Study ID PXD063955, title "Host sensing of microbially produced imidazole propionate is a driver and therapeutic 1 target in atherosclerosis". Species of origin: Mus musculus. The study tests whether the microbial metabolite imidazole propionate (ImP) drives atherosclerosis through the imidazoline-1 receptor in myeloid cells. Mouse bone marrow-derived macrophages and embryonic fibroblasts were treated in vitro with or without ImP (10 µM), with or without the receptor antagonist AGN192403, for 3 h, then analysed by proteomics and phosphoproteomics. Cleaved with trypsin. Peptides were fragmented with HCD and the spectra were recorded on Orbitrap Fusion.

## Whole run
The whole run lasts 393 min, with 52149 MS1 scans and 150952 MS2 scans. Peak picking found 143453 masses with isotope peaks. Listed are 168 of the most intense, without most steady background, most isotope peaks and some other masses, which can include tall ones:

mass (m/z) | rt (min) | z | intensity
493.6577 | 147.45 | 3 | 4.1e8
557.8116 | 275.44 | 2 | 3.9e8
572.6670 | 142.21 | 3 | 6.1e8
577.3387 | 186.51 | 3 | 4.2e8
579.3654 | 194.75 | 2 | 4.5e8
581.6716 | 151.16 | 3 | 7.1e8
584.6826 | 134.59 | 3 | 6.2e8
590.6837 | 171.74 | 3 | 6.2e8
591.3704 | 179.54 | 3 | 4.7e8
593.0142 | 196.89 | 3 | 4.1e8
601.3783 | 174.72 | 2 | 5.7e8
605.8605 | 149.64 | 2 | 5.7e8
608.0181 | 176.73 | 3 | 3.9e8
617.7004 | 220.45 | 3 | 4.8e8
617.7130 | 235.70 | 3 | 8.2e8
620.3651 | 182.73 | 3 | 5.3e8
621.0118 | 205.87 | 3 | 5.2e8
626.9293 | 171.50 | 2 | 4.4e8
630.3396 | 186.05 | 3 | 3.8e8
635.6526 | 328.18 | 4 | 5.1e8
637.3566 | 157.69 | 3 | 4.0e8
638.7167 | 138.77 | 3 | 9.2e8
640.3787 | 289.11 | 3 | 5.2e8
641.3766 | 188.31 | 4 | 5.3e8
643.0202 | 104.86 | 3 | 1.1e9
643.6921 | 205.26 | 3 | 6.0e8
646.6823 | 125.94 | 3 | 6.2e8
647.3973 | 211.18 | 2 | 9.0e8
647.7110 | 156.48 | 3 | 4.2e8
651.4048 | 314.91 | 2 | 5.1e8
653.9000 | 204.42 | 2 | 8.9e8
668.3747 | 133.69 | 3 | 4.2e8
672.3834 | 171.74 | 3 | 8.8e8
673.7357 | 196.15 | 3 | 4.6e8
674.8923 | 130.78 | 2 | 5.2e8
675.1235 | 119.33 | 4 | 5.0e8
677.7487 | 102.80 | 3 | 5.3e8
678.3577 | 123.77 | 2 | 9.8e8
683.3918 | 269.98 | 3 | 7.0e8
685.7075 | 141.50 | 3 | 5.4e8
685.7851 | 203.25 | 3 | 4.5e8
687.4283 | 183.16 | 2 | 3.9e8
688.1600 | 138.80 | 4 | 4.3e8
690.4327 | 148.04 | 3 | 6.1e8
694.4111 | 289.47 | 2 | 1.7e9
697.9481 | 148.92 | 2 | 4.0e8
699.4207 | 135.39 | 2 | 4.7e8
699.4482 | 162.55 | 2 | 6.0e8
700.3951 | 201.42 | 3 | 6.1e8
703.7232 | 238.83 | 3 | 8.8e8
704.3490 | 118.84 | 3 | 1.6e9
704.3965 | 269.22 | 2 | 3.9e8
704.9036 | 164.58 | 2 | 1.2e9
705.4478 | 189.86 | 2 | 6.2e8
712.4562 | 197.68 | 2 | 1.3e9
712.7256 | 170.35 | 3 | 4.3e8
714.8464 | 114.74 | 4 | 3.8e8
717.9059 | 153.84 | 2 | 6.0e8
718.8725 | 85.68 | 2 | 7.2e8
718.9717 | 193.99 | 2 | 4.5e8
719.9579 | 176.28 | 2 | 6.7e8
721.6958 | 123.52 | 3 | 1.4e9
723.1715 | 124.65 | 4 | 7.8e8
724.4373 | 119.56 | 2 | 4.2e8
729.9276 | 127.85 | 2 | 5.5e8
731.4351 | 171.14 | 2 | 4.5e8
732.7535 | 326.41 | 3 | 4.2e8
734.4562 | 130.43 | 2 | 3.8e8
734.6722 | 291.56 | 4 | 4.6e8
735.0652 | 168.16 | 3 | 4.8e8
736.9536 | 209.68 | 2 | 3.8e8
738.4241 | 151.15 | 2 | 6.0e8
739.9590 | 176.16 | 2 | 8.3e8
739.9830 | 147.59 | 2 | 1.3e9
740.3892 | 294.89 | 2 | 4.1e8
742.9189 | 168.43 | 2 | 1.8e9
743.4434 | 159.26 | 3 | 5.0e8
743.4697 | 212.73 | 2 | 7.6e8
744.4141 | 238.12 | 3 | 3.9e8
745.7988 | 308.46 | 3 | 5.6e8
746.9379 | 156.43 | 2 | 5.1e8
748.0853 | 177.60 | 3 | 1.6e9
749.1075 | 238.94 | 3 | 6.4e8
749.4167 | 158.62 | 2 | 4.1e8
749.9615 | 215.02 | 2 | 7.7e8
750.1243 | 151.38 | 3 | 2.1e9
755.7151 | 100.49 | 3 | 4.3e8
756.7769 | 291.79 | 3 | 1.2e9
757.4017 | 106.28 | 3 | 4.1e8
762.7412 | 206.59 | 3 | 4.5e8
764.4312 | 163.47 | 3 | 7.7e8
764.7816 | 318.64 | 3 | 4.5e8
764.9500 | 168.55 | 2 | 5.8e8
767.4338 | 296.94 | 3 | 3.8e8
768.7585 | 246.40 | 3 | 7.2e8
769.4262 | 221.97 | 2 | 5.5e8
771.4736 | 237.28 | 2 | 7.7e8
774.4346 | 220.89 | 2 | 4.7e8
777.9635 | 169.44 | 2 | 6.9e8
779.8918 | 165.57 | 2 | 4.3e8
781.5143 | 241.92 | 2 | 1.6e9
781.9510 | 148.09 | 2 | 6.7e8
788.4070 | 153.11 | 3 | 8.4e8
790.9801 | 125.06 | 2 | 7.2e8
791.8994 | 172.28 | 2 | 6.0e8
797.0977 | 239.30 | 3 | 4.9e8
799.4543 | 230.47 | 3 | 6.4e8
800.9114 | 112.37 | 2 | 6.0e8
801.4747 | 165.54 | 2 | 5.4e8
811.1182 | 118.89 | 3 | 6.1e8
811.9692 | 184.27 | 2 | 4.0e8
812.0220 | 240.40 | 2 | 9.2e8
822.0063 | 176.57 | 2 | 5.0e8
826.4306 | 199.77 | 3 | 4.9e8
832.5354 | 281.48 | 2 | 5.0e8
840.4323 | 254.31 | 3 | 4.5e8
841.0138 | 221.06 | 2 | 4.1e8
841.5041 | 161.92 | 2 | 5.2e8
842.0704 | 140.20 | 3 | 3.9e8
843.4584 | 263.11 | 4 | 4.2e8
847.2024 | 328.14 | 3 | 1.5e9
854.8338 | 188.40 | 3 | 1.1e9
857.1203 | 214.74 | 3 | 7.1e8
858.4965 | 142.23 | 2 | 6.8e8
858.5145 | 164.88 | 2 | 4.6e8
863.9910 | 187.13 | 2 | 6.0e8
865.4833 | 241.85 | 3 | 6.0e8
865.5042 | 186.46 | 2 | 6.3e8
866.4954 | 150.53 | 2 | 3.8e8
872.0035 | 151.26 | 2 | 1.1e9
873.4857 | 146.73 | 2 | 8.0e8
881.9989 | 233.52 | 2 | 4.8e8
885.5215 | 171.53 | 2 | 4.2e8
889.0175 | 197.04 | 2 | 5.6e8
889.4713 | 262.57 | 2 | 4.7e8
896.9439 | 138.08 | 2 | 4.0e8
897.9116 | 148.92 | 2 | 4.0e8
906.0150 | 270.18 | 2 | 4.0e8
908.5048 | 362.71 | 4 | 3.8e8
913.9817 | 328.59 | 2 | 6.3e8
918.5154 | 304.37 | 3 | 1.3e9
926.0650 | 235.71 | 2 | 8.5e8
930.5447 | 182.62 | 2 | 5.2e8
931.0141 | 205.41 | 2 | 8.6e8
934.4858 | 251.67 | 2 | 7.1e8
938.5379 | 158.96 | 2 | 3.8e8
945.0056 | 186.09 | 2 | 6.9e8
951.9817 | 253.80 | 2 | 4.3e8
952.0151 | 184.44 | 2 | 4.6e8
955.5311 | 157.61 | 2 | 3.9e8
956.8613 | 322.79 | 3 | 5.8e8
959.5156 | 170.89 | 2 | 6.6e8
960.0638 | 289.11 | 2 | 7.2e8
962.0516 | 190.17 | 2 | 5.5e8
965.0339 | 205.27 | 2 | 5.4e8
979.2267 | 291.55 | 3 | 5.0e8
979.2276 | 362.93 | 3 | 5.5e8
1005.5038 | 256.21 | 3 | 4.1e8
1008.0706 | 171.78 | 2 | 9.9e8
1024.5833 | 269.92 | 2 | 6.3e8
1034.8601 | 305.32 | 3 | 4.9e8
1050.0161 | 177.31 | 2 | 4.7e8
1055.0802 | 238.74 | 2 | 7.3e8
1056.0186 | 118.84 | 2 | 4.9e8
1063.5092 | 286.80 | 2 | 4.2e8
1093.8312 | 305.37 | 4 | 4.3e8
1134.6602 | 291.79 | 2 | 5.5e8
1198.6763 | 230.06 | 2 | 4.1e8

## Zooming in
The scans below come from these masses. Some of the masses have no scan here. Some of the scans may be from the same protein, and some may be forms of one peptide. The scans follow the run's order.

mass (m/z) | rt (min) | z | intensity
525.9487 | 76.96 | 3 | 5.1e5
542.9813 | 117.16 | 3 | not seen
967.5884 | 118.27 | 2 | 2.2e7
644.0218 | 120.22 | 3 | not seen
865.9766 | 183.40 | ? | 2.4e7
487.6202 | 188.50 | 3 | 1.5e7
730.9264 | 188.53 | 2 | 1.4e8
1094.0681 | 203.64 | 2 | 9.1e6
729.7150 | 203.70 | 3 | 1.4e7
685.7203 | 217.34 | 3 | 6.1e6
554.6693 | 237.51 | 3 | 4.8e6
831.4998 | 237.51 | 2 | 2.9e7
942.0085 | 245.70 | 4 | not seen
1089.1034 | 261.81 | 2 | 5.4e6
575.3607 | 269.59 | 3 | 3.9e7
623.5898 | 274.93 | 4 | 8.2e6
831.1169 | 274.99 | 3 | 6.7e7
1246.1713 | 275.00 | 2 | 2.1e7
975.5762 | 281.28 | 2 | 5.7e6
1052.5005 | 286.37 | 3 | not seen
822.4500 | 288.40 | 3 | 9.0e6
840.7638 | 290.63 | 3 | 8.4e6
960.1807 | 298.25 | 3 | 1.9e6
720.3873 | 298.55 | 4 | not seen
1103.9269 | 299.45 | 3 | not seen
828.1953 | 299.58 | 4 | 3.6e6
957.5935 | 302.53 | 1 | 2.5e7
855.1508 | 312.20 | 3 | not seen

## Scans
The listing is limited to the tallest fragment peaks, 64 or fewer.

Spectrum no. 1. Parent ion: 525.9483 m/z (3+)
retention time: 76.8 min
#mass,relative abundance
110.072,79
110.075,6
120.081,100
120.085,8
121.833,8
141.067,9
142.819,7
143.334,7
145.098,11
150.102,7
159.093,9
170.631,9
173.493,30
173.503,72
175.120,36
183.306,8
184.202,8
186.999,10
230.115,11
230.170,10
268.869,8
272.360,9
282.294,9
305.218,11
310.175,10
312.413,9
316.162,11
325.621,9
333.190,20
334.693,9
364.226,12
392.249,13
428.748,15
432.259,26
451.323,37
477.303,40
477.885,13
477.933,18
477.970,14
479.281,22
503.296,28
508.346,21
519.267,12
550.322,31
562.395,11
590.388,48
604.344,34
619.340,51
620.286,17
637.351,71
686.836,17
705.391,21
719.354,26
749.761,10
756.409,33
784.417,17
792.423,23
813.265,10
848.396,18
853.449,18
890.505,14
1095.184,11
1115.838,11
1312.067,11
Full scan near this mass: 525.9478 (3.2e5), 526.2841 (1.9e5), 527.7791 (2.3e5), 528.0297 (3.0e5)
Interpreted peaks: 175.120 [y1] | 333.190 [y3] | 432.259 [y4] | 503.296 [y5] | 604.344 [y6] | 705.391 [y7] | 792.423 [y8] | 392.249 [b1] | 479.281 [b2] | 550.322 [b3] | 637.351 [b4] | 784.417 [b5] | 316.162 [y3-NH3] | 619.340 [b4-H2O] | 853.449 [b6-H2O] | 120.081 [immonium F] | 305.218 [tag ion]
Candidate peptides:
#1 [TMTpro]-SSASFSTTAVSAR - 0.99
Probable second peptide in the scan: [TMTpro]-TAIHEVMEQGR [z=3] - 477.303 [b2] | 590.388 [b3] | 620.286 [y5] | 719.354 [y6] | 848.396 [y7]

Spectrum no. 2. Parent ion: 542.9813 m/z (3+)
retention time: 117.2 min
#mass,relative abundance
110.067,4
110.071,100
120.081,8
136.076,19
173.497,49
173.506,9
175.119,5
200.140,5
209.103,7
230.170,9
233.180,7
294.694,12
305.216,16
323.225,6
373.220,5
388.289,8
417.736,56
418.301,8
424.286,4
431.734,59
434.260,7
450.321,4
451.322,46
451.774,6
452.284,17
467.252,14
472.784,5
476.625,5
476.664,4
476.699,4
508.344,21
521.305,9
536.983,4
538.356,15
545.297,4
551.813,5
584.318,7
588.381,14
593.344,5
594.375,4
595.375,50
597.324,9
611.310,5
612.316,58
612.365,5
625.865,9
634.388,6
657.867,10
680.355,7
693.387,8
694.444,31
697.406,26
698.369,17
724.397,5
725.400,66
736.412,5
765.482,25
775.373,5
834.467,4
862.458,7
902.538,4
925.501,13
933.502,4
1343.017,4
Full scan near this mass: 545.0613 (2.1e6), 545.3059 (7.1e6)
Interpreted peaks: 451.322 [y1] | 538.356 [y2] | 595.375 [y3] | 694.444 [y4] | 765.482 [y5] | 902.538 [y6] | 451.774 [y6++] | 452.284 [b1] | 612.316 [b2] | 725.400 [b3] | 862.458 [b4] | 431.734 [b4++] | 933.502 [b5] | 467.252 [b5++] | 545.297 [b7++] | 424.286 [a1] | 584.318 [a2] | 697.406 [a3] | 834.467 [a4] | 536.983 [parent-H2O+++] | 209.103 [int(HA)] | 110.071 [immonium H] | 120.081 [immonium F] | 305.216 [tag ion]
Candidate peptides:
#1 [TMTpro]-FC[Carbamidomethyl]IHAVGSK[TMTpro] - 0.99

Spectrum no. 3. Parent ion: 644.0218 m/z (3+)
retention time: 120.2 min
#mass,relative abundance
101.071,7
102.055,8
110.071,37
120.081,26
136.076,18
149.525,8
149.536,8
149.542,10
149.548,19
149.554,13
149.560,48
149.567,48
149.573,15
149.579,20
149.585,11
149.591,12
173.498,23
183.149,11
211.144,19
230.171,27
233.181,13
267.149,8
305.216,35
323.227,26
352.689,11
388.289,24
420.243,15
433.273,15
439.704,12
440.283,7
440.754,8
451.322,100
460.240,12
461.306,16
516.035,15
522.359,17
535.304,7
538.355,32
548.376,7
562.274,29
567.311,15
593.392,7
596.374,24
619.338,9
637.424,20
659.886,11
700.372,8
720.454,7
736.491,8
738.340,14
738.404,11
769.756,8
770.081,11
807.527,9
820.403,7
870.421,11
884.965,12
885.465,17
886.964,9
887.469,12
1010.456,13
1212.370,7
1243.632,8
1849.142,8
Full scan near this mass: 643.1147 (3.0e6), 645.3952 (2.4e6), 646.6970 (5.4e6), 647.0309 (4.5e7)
Interpreted peaks: 451.322 [y1] | 538.355 [y2] | 637.424 [y3] | 736.491 [y4] | 807.527 [y5] | 738.340 [b4] | 1010.456 [b7] | 305.216 [tag ion]
Candidate peptides:
#1 [TMTpro]-SAC[Carbamidomethyl]DTGNLAVVSK[TMTpro] - 0.99

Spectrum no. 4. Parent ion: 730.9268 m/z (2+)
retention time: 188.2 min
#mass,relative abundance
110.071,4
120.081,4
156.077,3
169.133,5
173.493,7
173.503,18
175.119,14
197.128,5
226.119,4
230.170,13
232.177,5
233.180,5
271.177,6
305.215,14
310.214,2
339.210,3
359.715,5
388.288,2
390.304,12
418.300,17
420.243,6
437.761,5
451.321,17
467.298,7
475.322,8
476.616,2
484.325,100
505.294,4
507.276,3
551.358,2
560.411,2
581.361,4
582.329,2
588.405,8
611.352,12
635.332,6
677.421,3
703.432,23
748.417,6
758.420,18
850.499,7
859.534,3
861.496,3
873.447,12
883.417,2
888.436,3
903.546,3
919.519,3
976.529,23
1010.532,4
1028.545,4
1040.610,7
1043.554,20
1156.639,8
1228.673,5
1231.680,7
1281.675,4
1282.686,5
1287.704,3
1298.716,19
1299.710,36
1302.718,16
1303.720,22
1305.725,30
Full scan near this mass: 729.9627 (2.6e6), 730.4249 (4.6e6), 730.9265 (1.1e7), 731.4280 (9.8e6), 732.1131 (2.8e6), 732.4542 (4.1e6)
Interpreted peaks: 451.321 [y1] | 611.352 [y2] | 758.420 [y3] | 873.447 [y4] | 1043.554 [y6] | 418.300 [b1] | 475.322 [b2] | 588.405 [b3] | 703.432 [b4] | 850.499 [b5] | 1010.532 [b6] | 390.304 [a1] | 560.411 [a3] | 120.081 [immonium F] | 305.215 [tag ion]
Candidate peptides:
#1 [TMTpro]-IGLDFC[Carbamidomethyl]K[TMTpro] - 0.99

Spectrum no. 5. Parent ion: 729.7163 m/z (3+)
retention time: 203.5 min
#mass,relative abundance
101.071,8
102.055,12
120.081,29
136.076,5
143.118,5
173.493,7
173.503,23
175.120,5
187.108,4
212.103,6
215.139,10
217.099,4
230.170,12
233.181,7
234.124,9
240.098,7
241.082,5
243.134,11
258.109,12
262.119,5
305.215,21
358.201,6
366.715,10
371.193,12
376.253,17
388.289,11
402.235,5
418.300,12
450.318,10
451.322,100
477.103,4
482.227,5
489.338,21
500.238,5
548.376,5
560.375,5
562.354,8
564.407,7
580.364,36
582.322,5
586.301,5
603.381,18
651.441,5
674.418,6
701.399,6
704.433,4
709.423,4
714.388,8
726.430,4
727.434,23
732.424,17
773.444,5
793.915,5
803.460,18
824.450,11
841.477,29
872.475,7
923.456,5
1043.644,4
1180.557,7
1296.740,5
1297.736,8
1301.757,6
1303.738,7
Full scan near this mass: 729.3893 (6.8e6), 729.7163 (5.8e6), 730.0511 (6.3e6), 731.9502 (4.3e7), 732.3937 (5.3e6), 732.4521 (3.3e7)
Interpreted peaks: 451.322 [y1] | 580.364 [y2] | 727.434 [y3] | 841.477 [y4] | 243.134 [b2] | 371.193 [b3] | 500.238 [b4] | 562.354 [y2-H2O] | 709.423 [y3-H2O] | 824.450 [y4-NH3] | 482.227 [b4-H2O] | 215.139 [a2] | 234.124 [int(NF-CO)] | 240.098 [int(EQ-H2O)] | 258.109 [int(EQ)] | 262.119 [int(NF)] | 101.071 [immonium Q] | 102.055 [immonium E] | 120.081 [immonium F] | 305.215 [tag ion]
Candidate peptides:
#1 LEQELFSGGNTGINFEK[TMTpro] - 0.99

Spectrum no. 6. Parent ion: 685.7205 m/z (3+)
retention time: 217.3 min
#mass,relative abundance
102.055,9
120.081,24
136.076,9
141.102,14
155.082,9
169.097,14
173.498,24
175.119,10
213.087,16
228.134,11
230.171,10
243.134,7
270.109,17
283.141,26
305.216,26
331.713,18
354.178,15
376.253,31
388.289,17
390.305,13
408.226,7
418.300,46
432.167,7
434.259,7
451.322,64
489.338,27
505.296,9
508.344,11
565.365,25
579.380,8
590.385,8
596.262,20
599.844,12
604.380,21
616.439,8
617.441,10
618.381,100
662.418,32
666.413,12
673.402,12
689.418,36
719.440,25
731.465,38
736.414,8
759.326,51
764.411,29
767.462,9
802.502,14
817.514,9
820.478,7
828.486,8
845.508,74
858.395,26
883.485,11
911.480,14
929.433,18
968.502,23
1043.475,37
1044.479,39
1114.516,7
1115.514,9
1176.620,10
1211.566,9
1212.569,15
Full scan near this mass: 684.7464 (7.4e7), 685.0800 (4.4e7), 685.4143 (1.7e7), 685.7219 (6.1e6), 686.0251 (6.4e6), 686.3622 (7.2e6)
Interpreted peaks: 451.322 [y1] | 579.380 [y2] | 666.413 [y3] | 767.462 [y4] | 434.259 [b1] | 505.296 [b2] | 618.381 [b3] | 689.418 [b4] | 802.502 [b5] | 590.385 [a3] | 102.055 [immonium E] | 305.216 [tag ion]
Candidate peptides:
#1 [TMTpro]-EALALEEDLTSQK[TMTpro] - 0.99
Probable second peptide in the scan: [TMTpro]-AIELNPANAVYFC[Carbamidomethyl]NR [z=3] - 175.119 [y1] | 489.338 [b2] | 596.262 [y4] | 731.465 [b4] | 759.326 [y5] | 845.508 [b5] | 858.395 [y6] | 929.433 [y7] | 1043.475 [y8] | 1114.516 [y9] | 1211.566 [y10]

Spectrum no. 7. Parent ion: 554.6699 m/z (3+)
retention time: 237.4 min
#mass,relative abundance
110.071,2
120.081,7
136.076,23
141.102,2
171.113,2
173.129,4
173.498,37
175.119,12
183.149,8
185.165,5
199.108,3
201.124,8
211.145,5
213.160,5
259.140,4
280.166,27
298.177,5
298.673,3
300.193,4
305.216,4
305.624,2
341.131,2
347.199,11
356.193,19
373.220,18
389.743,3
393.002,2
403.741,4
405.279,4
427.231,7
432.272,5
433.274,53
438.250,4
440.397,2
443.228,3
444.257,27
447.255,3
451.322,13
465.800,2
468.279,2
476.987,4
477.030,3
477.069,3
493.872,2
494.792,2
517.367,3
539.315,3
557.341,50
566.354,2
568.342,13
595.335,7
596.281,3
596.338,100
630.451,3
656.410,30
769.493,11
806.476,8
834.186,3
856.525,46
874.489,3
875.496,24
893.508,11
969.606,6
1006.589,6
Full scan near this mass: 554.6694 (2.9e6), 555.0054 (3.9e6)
Interpreted peaks: 175.119 [y1] | 373.220 [y3] | 444.257 [y4] | 557.341 [y5] | 656.410 [y6] | 769.493 [y7] | 856.525 [y8] | 969.606 [y9] | 433.274 [b1] | 596.338 [b2] | 806.476 [b4] | 893.508 [b5] | 1006.589 [b6] | 259.140 [y2-NH3] | 356.193 [y3-NH3] | 427.231 [y4-NH3] | 875.496 [b5-H2O] | 405.279 [a1] | 568.342 [a2] | 171.113 [int(PT-CO)] | 173.129 [int(IS-CO)] | 183.149 [int(PI-CO)] | 185.165 [int(LV-CO)] | 199.108 [int(PT)] | 201.124 [int(IS)] | 211.145 [int(PI)] | 213.160 [int(LV)] | 280.166 [int(PIS-H2O)] | 298.177 [int(PIS)] | 300.193 [int(SLV)] | 136.076 [immonium Y] | 305.216 [tag ion]
Candidate peptides:
#1 [TMTpro]-QYPISLVLAPTR - 0.99

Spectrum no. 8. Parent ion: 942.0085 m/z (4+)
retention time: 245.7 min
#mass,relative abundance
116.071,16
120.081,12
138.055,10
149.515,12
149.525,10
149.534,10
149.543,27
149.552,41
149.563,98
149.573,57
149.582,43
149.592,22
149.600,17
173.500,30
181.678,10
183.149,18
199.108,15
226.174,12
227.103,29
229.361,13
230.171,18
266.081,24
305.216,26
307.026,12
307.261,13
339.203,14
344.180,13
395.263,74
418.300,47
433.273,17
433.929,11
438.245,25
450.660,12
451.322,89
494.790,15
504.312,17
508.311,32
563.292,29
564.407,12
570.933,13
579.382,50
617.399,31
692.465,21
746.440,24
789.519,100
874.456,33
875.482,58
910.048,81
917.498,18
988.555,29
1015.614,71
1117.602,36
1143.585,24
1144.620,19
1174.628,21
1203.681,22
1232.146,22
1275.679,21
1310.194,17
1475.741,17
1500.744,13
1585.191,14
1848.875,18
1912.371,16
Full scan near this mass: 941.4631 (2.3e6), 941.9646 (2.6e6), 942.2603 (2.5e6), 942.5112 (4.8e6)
Interpreted peaks: 451.322 [y1] | 579.382 [y2] | 692.465 [y3] | 789.519 [y4] | 395.263 [y4++] | 1015.614 [y6] | 508.311 [y6++] | 1203.681 [y8] | 433.273 [b1] | 504.312 [b2] | 617.399 [b3] | 746.440 [b4] | 875.482 [b5] | 1117.602 [b7] | 1174.628 [b8] | 1275.679 [b9] | 1232.146 [b17++] | 1310.194 [b19++] | 199.108 [int(EP-CO)] | 227.103 [int(EP)] | 339.203 [int(PLQ)] | 917.498 [int(PK[TMTpro]EEE)] | 305.216 [tag ion]
Candidate peptides:
#1 [TMTpro]-QAIEELEGTAEPK[TMTpro]EEEAVGMPEPLQK[TMTpro] - 0.99

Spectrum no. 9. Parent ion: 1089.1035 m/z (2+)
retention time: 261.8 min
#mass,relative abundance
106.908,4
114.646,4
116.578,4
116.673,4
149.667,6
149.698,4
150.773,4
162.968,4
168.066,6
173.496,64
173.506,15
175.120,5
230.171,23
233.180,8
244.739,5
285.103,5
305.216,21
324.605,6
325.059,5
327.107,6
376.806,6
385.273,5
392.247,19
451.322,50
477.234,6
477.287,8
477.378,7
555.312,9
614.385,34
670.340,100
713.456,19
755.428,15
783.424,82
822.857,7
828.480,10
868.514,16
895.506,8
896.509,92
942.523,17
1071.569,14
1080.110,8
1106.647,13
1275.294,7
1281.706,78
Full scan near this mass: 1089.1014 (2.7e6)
Interpreted peaks: 451.322 [y1] | 614.385 [y2] | 713.456 [y3] | 828.480 [y4] | 942.523 [y5] | 1071.569 [y6] | 1281.706 [y8] | 392.247 [b1] | 555.312 [b2] | 670.340 [b3] | 783.424 [b4] | 896.509 [b5] | 1106.647 [b7] | 755.428 [a4] | 868.514 [a5] | 1080.110 [parent-H2O++] | 305.216 [tag ion]
Candidate peptides:
#1 [TMTpro]-SYDLLPIENDVYK[TMTpro] - 0.99

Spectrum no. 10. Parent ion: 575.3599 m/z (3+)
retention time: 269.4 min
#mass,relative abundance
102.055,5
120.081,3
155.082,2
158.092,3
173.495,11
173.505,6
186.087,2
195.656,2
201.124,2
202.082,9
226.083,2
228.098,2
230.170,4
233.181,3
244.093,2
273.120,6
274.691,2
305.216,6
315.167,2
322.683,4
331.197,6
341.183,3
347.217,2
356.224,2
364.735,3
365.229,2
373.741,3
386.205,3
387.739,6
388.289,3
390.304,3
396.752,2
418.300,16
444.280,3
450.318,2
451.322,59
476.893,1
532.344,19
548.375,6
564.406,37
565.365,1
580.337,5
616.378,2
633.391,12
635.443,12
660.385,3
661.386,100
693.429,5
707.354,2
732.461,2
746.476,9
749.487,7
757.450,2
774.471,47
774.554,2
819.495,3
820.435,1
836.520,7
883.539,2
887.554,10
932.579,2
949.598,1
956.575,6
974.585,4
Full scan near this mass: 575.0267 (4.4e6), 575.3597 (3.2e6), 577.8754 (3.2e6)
Interpreted peaks: 451.322 [y1] | 564.406 [y2] | 635.443 [y3] | 749.487 [y4] | 836.520 [y5] | 949.598 [y6] | 418.300 [b1] | 532.344 [b2] | 661.386 [b3] | 774.471 [b4] | 887.554 [b5] | 974.585 [b6] | 732.461 [y4-NH3] | 819.495 [y5-NH3] | 932.579 [y6-NH3] | 757.450 [b4-NH3] | 956.575 [b6-H2O] | 390.304 [a1] | 633.391 [a3] | 746.476 [a4] | 158.092 [int(NA-CO)] | 186.087 [int(NA)] | 201.124 [int(LS)] | 202.082 [int(SN)] | 226.083 [int(NE-H2O)] | 244.093 [int(NE)] | 273.120 [int(SNA)] | 315.167 [int(LSN)] | 386.205 [int(LSNA)] | 102.055 [immonium E] | 305.216 [tag ion]
Candidate peptides:
#1 [TMTpro]-INEILSNALK[TMTpro] isolated at M+1 - 0.90
#2 [TMTpro]-LFQVAAELPK[TMTpro] - 0.05

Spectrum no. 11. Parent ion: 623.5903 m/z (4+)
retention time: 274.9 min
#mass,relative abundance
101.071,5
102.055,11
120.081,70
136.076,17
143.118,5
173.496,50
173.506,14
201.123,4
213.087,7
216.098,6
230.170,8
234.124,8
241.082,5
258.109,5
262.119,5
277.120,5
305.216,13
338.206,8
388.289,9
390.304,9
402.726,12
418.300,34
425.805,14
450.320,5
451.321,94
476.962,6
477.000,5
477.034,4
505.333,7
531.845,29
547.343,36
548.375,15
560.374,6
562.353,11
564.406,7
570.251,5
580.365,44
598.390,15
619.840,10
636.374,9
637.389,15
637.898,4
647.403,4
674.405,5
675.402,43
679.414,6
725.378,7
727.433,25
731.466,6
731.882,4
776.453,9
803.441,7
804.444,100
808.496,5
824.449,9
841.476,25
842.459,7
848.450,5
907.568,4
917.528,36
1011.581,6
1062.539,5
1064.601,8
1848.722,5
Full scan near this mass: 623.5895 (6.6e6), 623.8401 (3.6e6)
Relative to scan 5, the neutral mass is about 304.21 Da heavier. The peaks in common include that scan's y1, y2, y3 and y4. Shifted by that mass: that scan's b2 to 547.343, b3 to 675.402, b4 to 804.444.
Interpreted peaks: 451.321 [y1] | 580.365 [y2] | 727.433 [y3] | 841.476 [y4] | 1011.581 [y6] | 418.300 [b1] | 547.343 [b2] | 675.402 [b3] | 804.444 [b4] | 917.528 [b5] | 1064.601 [b6] | 562.353 [y2-H2O] | 824.449 [y4-NH3] | 390.304 [a1] | 647.403 [a3] | 776.453 [a4] | 216.098 [int(NT)] | 234.124 [int(NF-CO)] | 258.109 [int(EQ)] | 262.119 [int(NF)] | 277.120 [int(FE)] | 101.071 [immonium Q] | 102.055 [immonium E] | 120.081 [immonium F] | 305.216 [tag ion]
Candidate peptides:
#1 [TMTpro]-LEQELFSGGNTGINFEK[TMTpro] - 0.99

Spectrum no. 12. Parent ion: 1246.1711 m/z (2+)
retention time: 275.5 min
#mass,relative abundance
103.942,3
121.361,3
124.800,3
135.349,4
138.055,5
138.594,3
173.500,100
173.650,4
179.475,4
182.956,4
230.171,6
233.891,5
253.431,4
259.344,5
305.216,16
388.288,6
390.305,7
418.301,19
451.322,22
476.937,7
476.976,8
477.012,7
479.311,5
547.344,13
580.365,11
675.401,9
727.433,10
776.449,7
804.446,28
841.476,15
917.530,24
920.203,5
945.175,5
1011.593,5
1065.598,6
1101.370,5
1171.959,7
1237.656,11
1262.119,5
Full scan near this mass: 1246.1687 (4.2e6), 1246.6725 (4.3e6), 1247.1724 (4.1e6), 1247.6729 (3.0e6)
The same neutral mass as scan 11, at another charge. Shared peaks include scan 11's b3, b4, b5, y1, y2, y3, y4 and y6.
Interpreted peaks: 451.322 [y1] | 580.365 [y2] | 727.433 [y3] | 841.476 [y4] | 1011.593 [y6] | 418.301 [b1] | 547.344 [b2] | 675.401 [b3] | 804.446 [b4] | 917.530 [b5] | 390.305 [a1] | 776.449 [a4] | 1237.656 [parent-NH3++] | 305.216 [tag ion]
Candidate peptides:
#1 [TMTpro]-LEQELFSGGNTGINFEK[TMTpro] - 0.99

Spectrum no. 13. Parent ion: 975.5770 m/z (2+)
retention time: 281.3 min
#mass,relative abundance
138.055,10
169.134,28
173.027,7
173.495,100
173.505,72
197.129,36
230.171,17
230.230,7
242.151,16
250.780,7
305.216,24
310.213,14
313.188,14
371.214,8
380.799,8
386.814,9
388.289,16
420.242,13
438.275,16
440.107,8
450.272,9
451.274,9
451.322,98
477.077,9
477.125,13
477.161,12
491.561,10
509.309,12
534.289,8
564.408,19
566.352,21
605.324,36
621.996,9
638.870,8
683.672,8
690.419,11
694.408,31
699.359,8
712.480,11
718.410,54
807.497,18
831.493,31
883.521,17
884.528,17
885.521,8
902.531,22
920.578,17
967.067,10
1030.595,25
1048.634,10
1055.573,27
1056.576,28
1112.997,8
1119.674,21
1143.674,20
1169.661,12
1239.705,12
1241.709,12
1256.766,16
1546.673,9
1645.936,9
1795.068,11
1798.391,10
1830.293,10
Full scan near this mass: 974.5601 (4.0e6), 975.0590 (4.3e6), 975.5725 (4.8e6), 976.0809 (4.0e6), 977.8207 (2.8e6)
Interpreted peaks: 451.322 [y1] | 566.352 [y2] | 694.408 [y3] | 807.497 [y4] | 920.578 [y5] | 1048.634 [y6] | 1119.674 [y7] | 420.242 [b1] | 534.289 [b2] | 605.324 [b3] | 718.410 [b4] | 831.493 [b5] | 902.531 [b6] | 1030.595 [b7] | 1143.674 [b8] | 1256.766 [b9] | 884.528 [b6-H2O] | 690.419 [a4] | 967.067 [parent-NH3++] | 313.188 [int(LAQ)] | 305.216 [tag ion]
Candidate peptides:
#1 [TMTpro]-DNALLAQLIQDK[TMTpro] - 0.99

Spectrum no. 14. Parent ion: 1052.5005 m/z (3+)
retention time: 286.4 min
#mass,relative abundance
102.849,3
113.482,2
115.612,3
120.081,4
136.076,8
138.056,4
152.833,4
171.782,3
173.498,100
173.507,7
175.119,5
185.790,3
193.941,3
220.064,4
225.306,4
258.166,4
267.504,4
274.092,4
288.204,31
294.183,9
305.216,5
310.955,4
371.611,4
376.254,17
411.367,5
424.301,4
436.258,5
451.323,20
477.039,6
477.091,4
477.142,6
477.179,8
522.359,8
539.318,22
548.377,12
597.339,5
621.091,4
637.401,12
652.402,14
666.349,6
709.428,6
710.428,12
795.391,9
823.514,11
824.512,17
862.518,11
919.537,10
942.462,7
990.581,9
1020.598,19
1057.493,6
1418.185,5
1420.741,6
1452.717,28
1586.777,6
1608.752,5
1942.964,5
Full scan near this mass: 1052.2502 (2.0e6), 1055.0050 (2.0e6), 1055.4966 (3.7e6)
Interpreted peaks: 451.323 [y1] | 637.401 [y2] | 862.518 [y4] | 919.537 [y5] | 990.581 [y6] | 436.258 [b1] | 666.349 [b3] | 795.391 [b4] | 942.462 [b5] | 1057.493 [b6] | 120.081 [immonium F] | 136.076 [immonium Y] | 305.216 [tag ion]
Candidate peptides:
#1 [TMTpro]-MTEEFDEDSGDYPLTMAGPQWK[TMTpro] - 0.90

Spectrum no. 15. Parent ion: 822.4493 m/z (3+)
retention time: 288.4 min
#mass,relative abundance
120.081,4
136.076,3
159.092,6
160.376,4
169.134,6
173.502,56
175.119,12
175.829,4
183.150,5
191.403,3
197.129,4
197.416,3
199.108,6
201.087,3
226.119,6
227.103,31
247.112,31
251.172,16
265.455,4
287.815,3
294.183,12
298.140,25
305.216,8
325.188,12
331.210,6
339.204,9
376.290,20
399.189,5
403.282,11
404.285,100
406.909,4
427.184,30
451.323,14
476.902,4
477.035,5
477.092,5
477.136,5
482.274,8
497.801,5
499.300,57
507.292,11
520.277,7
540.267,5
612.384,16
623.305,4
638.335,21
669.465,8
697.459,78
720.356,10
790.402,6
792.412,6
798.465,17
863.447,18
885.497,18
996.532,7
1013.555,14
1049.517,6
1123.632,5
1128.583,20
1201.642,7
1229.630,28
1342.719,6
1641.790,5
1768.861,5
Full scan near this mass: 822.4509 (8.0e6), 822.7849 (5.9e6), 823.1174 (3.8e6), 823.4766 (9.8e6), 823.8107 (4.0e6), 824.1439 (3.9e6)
Interpreted peaks: 175.119 [y1] | 331.210 [y3] | 499.300 [y5] | 612.384 [y6] | 798.465 [y7] | 885.497 [y8] | 1013.555 [y9] | 1128.583 [y10] | 1229.630 [y11] | 1342.719 [y12] | 404.285 [b1] | 697.459 [b4] | 1123.632 [b8] | 482.274 [y5-NH3] | 996.532 [y9-NH3] | 376.290 [a1] | 669.465 [a4] | 169.134 [int(PV-CO)] | 197.129 [int(PV)] | 199.108 [int(PE-CO)] | 201.087 [int(EA)] | 226.119 [int(PAG)] | 227.103 [int(PE)] | 294.183 [int(PPV)] | 298.140 [int(PEA)] | 325.188 [int(PAGV)] | 339.204 [int(LPAG)] | 427.184 [int(PEAE)] | 520.277 [int(PPVPE)] | 540.267 [int(PEAEL)] | 623.305 [int(PVPEAE)] | 159.092 [immonium W] | 305.216 [tag ion]
Candidate peptides:
#1 [TMTpro]-VPPVPEAELTDQSWLPAGVR - 0.99

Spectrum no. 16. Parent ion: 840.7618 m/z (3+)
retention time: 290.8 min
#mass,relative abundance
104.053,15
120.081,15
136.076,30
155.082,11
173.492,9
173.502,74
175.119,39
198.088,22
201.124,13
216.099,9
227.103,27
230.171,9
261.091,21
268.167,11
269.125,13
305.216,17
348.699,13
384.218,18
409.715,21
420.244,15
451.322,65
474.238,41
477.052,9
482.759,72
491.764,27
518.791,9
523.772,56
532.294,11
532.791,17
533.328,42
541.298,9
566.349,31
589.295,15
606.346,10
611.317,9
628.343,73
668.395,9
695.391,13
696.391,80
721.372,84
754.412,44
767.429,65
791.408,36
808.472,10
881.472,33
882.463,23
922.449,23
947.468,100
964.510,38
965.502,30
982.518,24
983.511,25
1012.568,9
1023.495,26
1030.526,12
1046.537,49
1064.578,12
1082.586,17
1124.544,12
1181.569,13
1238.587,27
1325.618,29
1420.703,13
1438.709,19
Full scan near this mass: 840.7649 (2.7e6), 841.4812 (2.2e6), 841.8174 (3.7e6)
Interpreted peaks: 451.322 [y1] | 566.349 [y2] | 754.412 [y4] | 1030.526 [y6] | 606.346 [b3] | 721.372 [b4] | 947.468 [b6] | 1046.537 [b7] | 104.053 [immonium M] | 120.081 [immonium F] | 305.216 [tag ion]
Candidate peptides:
#1 [TMTpro]-ATEDPEVMELAFEGMDK[TMTpro] - 0.90
Probable second peptide in the scan: [TMTpro]-DLYANTVLSGGTTMYPGIADR [z=3] - 175.119 [y1] | 533.328 [b2] | 628.343 [y6] | 696.391 [b3] | 767.429 [b4] | 791.408 [y7] | 881.472 [b5] | 922.449 [y8] | 982.518 [b6] | 1023.495 [y9] | 1124.544 [y10] | 1181.569 [y11] | 1238.587 [y12] | 1325.618 [y13] | 1438.709 [y14]

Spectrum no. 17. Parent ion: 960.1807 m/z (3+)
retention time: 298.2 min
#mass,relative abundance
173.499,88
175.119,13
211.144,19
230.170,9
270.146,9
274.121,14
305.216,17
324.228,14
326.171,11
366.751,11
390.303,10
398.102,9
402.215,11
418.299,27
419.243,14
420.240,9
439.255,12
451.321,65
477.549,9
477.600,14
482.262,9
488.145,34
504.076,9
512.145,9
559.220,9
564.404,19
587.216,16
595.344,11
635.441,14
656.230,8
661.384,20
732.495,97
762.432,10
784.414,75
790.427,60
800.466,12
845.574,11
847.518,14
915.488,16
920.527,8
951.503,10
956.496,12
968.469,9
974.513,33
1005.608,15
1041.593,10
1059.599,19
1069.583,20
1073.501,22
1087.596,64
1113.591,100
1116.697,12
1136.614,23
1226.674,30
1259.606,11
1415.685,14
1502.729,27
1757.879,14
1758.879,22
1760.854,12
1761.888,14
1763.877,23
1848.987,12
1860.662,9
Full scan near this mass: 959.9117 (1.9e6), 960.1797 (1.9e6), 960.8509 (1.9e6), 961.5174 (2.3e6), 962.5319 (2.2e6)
Interpreted peaks: 451.321 [y1] | 564.404 [y2] | 635.441 [y3] | 732.495 [y4] | 366.751 [y4++] | 845.574 [y5] | 1005.608 [y6] | 420.240 [b1] | 661.384 [b3] | 790.427 [b4] | 974.513 [b6] | 1087.596 [b7] | 956.496 [b6-H2O] | 1069.583 [b7-H2O] | 762.432 [a4] | 1059.599 [a7] | 326.171 [int(IPD)] | 488.145 [int(PDC[Carbamidomethyl]D)] | 587.216 [int(PDC[Carbamidomethyl]DV)] | 305.216 [tag ion]
Candidate peptides:
#1 [TMTpro]-DLQEPSIPDC[Carbamidomethyl]DVSIC[Carbamidomethyl]LPALK[TMTpro] - 0.99

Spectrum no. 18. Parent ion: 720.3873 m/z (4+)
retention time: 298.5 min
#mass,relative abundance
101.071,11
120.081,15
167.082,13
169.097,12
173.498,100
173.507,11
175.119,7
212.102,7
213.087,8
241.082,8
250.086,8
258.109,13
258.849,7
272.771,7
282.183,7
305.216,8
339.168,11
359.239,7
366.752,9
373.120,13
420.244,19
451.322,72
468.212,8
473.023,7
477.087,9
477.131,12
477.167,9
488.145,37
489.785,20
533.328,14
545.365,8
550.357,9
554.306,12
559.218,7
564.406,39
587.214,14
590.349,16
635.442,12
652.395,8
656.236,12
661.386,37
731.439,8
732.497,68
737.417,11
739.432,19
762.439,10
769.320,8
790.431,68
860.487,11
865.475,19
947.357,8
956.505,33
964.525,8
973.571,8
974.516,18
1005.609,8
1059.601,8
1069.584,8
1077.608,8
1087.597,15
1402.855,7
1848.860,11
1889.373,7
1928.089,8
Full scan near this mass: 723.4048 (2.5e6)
Same neutral mass as scan 17, at another charge and at about the same time. The peaks in common include scan 17's b6, b7, y1, y2, y3, y4, y4++ and y6.
Interpreted peaks: 451.322 [y1] | 564.406 [y2] | 635.442 [y3] | 732.497 [y4] | 366.752 [y4++] | 1005.609 [y6] | 420.244 [b1] | 533.328 [b2] | 661.386 [b3] | 790.431 [b4] | 974.516 [b6] | 1087.597 [b7] | 956.505 [b6-H2O] | 1069.584 [b7-H2O] | 762.439 [a4] | 1059.601 [a7] | 169.097 [int(PA)] | 213.087 [int(PD)] | 258.109 [int(QE)] | 282.183 [int(LPA)] | 373.120 [int(PDC[Carbamidomethyl])] | 488.145 [int(PDC[Carbamidomethyl]D)] | 587.214 [int(PDC[Carbamidomethyl]DV)] | 101.071 [immonium Q] | 305.216 [tag ion]
Candidate peptides:
#1 [TMTpro]-DLQEPSIPDC[Carbamidomethyl]DVSIC[Carbamidomethyl]LPALK[TMTpro] - 0.99

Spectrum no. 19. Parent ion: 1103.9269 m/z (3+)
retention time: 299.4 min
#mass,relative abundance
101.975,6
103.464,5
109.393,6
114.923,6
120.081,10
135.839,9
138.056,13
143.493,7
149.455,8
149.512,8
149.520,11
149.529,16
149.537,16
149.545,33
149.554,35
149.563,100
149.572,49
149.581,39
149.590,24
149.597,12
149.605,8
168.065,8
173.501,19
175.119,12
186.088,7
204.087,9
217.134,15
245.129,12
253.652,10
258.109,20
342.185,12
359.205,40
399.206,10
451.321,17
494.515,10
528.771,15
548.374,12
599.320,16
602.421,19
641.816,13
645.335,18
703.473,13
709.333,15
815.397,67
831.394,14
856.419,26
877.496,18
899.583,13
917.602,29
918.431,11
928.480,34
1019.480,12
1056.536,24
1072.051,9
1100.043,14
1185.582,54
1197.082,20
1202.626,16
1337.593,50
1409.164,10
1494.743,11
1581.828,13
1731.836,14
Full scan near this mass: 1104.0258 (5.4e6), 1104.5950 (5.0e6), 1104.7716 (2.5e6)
Interpreted peaks: 175.119 [y1] | 1202.626 [y11] | 645.335 [y12++] | 1731.836 [y16] | 1100.043 [y20++] | 1197.082 [y22++] | 602.421 [b3] | 703.473 [b4] | 917.602 [b6] | 899.583 [b6-H2O]
Candidate peptides:
#1 [TMTpro]-ALLTITPPPPC[Carbamidomethyl]LPEESSPSQETLSTALR - 0.90

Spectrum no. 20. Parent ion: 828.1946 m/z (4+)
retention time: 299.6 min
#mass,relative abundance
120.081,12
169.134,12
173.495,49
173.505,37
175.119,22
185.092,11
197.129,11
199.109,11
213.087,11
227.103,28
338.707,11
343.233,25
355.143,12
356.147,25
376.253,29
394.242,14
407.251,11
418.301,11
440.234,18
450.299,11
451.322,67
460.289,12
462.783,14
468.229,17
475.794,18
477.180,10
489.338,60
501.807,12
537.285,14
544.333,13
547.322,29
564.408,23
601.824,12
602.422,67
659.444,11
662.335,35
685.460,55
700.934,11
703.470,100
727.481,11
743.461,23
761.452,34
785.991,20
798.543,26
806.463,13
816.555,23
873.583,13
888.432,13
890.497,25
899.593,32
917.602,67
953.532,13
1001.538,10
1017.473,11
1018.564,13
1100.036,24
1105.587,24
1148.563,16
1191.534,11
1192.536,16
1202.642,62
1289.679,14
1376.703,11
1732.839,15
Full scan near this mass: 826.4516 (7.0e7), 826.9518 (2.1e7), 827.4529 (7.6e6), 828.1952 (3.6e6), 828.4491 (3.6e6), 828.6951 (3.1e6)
Same neutral mass as scan 19, at another charge and at about the same time. The peaks in common include scan 19's b3, b4, b6, y1, y11 and y20++.
Interpreted peaks: 175.119 [y1] | 460.289 [y4] | 547.322 [y5] | 761.452 [y7] | 890.497 [y8] | 1018.564 [y9] | 1105.587 [y10] | 1202.642 [y11] | 601.824 [y11++] | 1289.679 [y12] | 1376.703 [y13] | 1100.036 [y20++] | 1148.563 [y21++] | 376.253 [b1] | 489.338 [b2] | 602.422 [b3] | 703.470 [b4] | 816.555 [b5] | 917.602 [b6] | 1001.538 [y9-NH3] | 685.460 [b4-H2O] | 798.543 [b5-H2O] | 899.593 [b6-H2O] | 185.092 [int(SP)] | 199.109 [int(TP)] | 227.103 [int(PE)] | 355.143 [int(PPC[Carbamidomethyl])] | 356.147 [int(PEE)] | 468.229 [int(PPC[Carbamidomethyl]L)] | 662.335 [int(PPPPC[Carbamidomethyl]L)]
Candidate peptides:
#1 [TMTpro]-ALLTITPPPPC[Carbamidomethyl]LPEESSPSQETLSTALR - 0.99

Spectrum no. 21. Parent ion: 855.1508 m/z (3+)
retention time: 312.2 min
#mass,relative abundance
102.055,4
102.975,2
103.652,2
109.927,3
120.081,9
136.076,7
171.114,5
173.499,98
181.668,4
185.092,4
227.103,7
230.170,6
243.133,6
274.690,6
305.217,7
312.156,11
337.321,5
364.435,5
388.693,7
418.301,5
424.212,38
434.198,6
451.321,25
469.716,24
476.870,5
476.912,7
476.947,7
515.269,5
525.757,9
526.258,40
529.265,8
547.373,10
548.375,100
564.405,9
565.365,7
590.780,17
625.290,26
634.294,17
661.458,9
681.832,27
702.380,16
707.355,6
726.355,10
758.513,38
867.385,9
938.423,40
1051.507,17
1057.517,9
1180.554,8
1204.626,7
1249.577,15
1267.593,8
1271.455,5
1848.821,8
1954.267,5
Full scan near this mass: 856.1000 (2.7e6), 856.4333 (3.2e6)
Interpreted peaks: 451.321 [y1] | 548.375 [y2] | 274.690 [y2++] | 661.458 [y3] | 758.513 [y4] | 707.355 [b4] | 867.385 [b5] | 938.423 [b6] | 1051.507 [b7] | 1180.554 [b8] | 1267.593 [b9] | 1249.577 [b9-H2O] | 102.055 [immonium E] | 305.217 [tag ion]
Candidate peptides:
#1 [TMTpro]-GTDEC[Carbamidomethyl]AIESIAVAAIPIPK[TMTpro] - 0.99

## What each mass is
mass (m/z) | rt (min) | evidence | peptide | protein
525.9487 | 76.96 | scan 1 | [TMTpro]-SSASFSTTAVSAR | Stxbp1
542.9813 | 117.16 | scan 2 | [TMTpro]-FC[Carbamidomethyl]IHAVGSK[TMTpro] | Fam111a
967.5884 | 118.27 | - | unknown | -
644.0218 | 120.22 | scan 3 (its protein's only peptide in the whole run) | [TMTpro]-SAC[Carbamidomethyl]DTGNLAVVSK[TMTpro] | Nfx1 (rests on one peptide)
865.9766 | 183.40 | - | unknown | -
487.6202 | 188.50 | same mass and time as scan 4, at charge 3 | [TMTpro]-IGLDFC[Carbamidomethyl]K[TMTpro] | Ddx3x (or a close relative)
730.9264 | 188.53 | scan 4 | [TMTpro]-IGLDFC[Carbamidomethyl]K[TMTpro] | Ddx3x (or a close relative)
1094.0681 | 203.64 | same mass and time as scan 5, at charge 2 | LEQELFSGGNTGINFEK[TMTpro] | Ddx3x (or a close relative)
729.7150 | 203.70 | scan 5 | LEQELFSGGNTGINFEK[TMTpro] | Ddx3x (or a close relative)
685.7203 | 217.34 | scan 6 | [TMTpro]-EALALEEDLTSQK[TMTpro] | Arhgef40
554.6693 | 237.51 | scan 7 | [TMTpro]-QYPISLVLAPTR | Ddx3x (or a close relative)
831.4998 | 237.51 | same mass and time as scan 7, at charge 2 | [TMTpro]-QYPISLVLAPTR | Ddx3x (or a close relative)
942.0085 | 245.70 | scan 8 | [TMTpro]-QAIEELEGTAEPK[TMTpro]EEEAVGMPEPLQK[TMTpro] | Arhgef40
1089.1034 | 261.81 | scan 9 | [TMTpro]-SYDLLPIENDVYK[TMTpro] | Stxbp1
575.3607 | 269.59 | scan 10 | [TMTpro]-INEILSNALK[TMTpro] isolated at M+1 | Hnrnpm
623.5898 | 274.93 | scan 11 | [TMTpro]-LEQELFSGGNTGINFEK[TMTpro] | Ddx3x (or a close relative)
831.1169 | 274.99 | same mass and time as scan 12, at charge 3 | [TMTpro]-LEQELFSGGNTGINFEK[TMTpro] | Ddx3x (or a close relative)
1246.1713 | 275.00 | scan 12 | [TMTpro]-LEQELFSGGNTGINFEK[TMTpro] | Ddx3x (or a close relative)
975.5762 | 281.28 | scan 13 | [TMTpro]-DNALLAQLIQDK[TMTpro] | Stxbp1
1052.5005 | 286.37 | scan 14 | [TMTpro]-MTEEFDEDSGDYPLTMAGPQWK[TMTpro] | Stag2
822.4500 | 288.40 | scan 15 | [TMTpro]-VPPVPEAELTDQSWLPAGVR | Nol6
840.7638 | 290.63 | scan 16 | [TMTpro]-ATEDPEVMELAFEGMDK[TMTpro] | Nol6
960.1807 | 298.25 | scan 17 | [TMTpro]-DLQEPSIPDC[Carbamidomethyl]DVSIC[Carbamidomethyl]LPALK[TMTpro] | Hus1
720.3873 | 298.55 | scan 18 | [TMTpro]-DLQEPSIPDC[Carbamidomethyl]DVSIC[Carbamidomethyl]LPALK[TMTpro] | Hus1
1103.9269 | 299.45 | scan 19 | [TMTpro]-ALLTITPPPPC[Carbamidomethyl]LPEESSPSQETLSTALR | Arhgef40
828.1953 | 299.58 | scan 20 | [TMTpro]-ALLTITPPPPC[Carbamidomethyl]LPEESSPSQETLSTALR | Arhgef40
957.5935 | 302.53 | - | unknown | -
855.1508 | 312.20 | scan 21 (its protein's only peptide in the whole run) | [TMTpro]-GTDEC[Carbamidomethyl]AIESIAVAAIPIPK[TMTpro] | Ctsc (rests on one peptide)

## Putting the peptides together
- Scans 1, 9 and 13: 3 peptides of Syntaxin-binding protein 1 (Stxbp1, O08599). These scans cover residues 197-208, 253-265 and 506-518 of its 594 residues.
- Scans 4, 5, 7, 11 and 12: 3 peptides of ATP-dependent RNA helicase DDX3X (Ddx3x, Q62167). These scans cover residues 146-162, 265-276 and 336-342 of its 662 residues. Each could also come from a close relative.
- Scans 6, 8, 19 and 20: 3 peptides of Rho guanine nucleotide exchange factor 40 (Arhgef40, Q3UPH7). These scans cover residues 544-571, 694-719 and 838-850 of its 1517 residues.
- Scans 15 and 16: 2 peptides of Nucleolar protein 6 (Nol6, Q8R5K4). These scans cover residues 24-40 and 128-147 of its 1152 residues.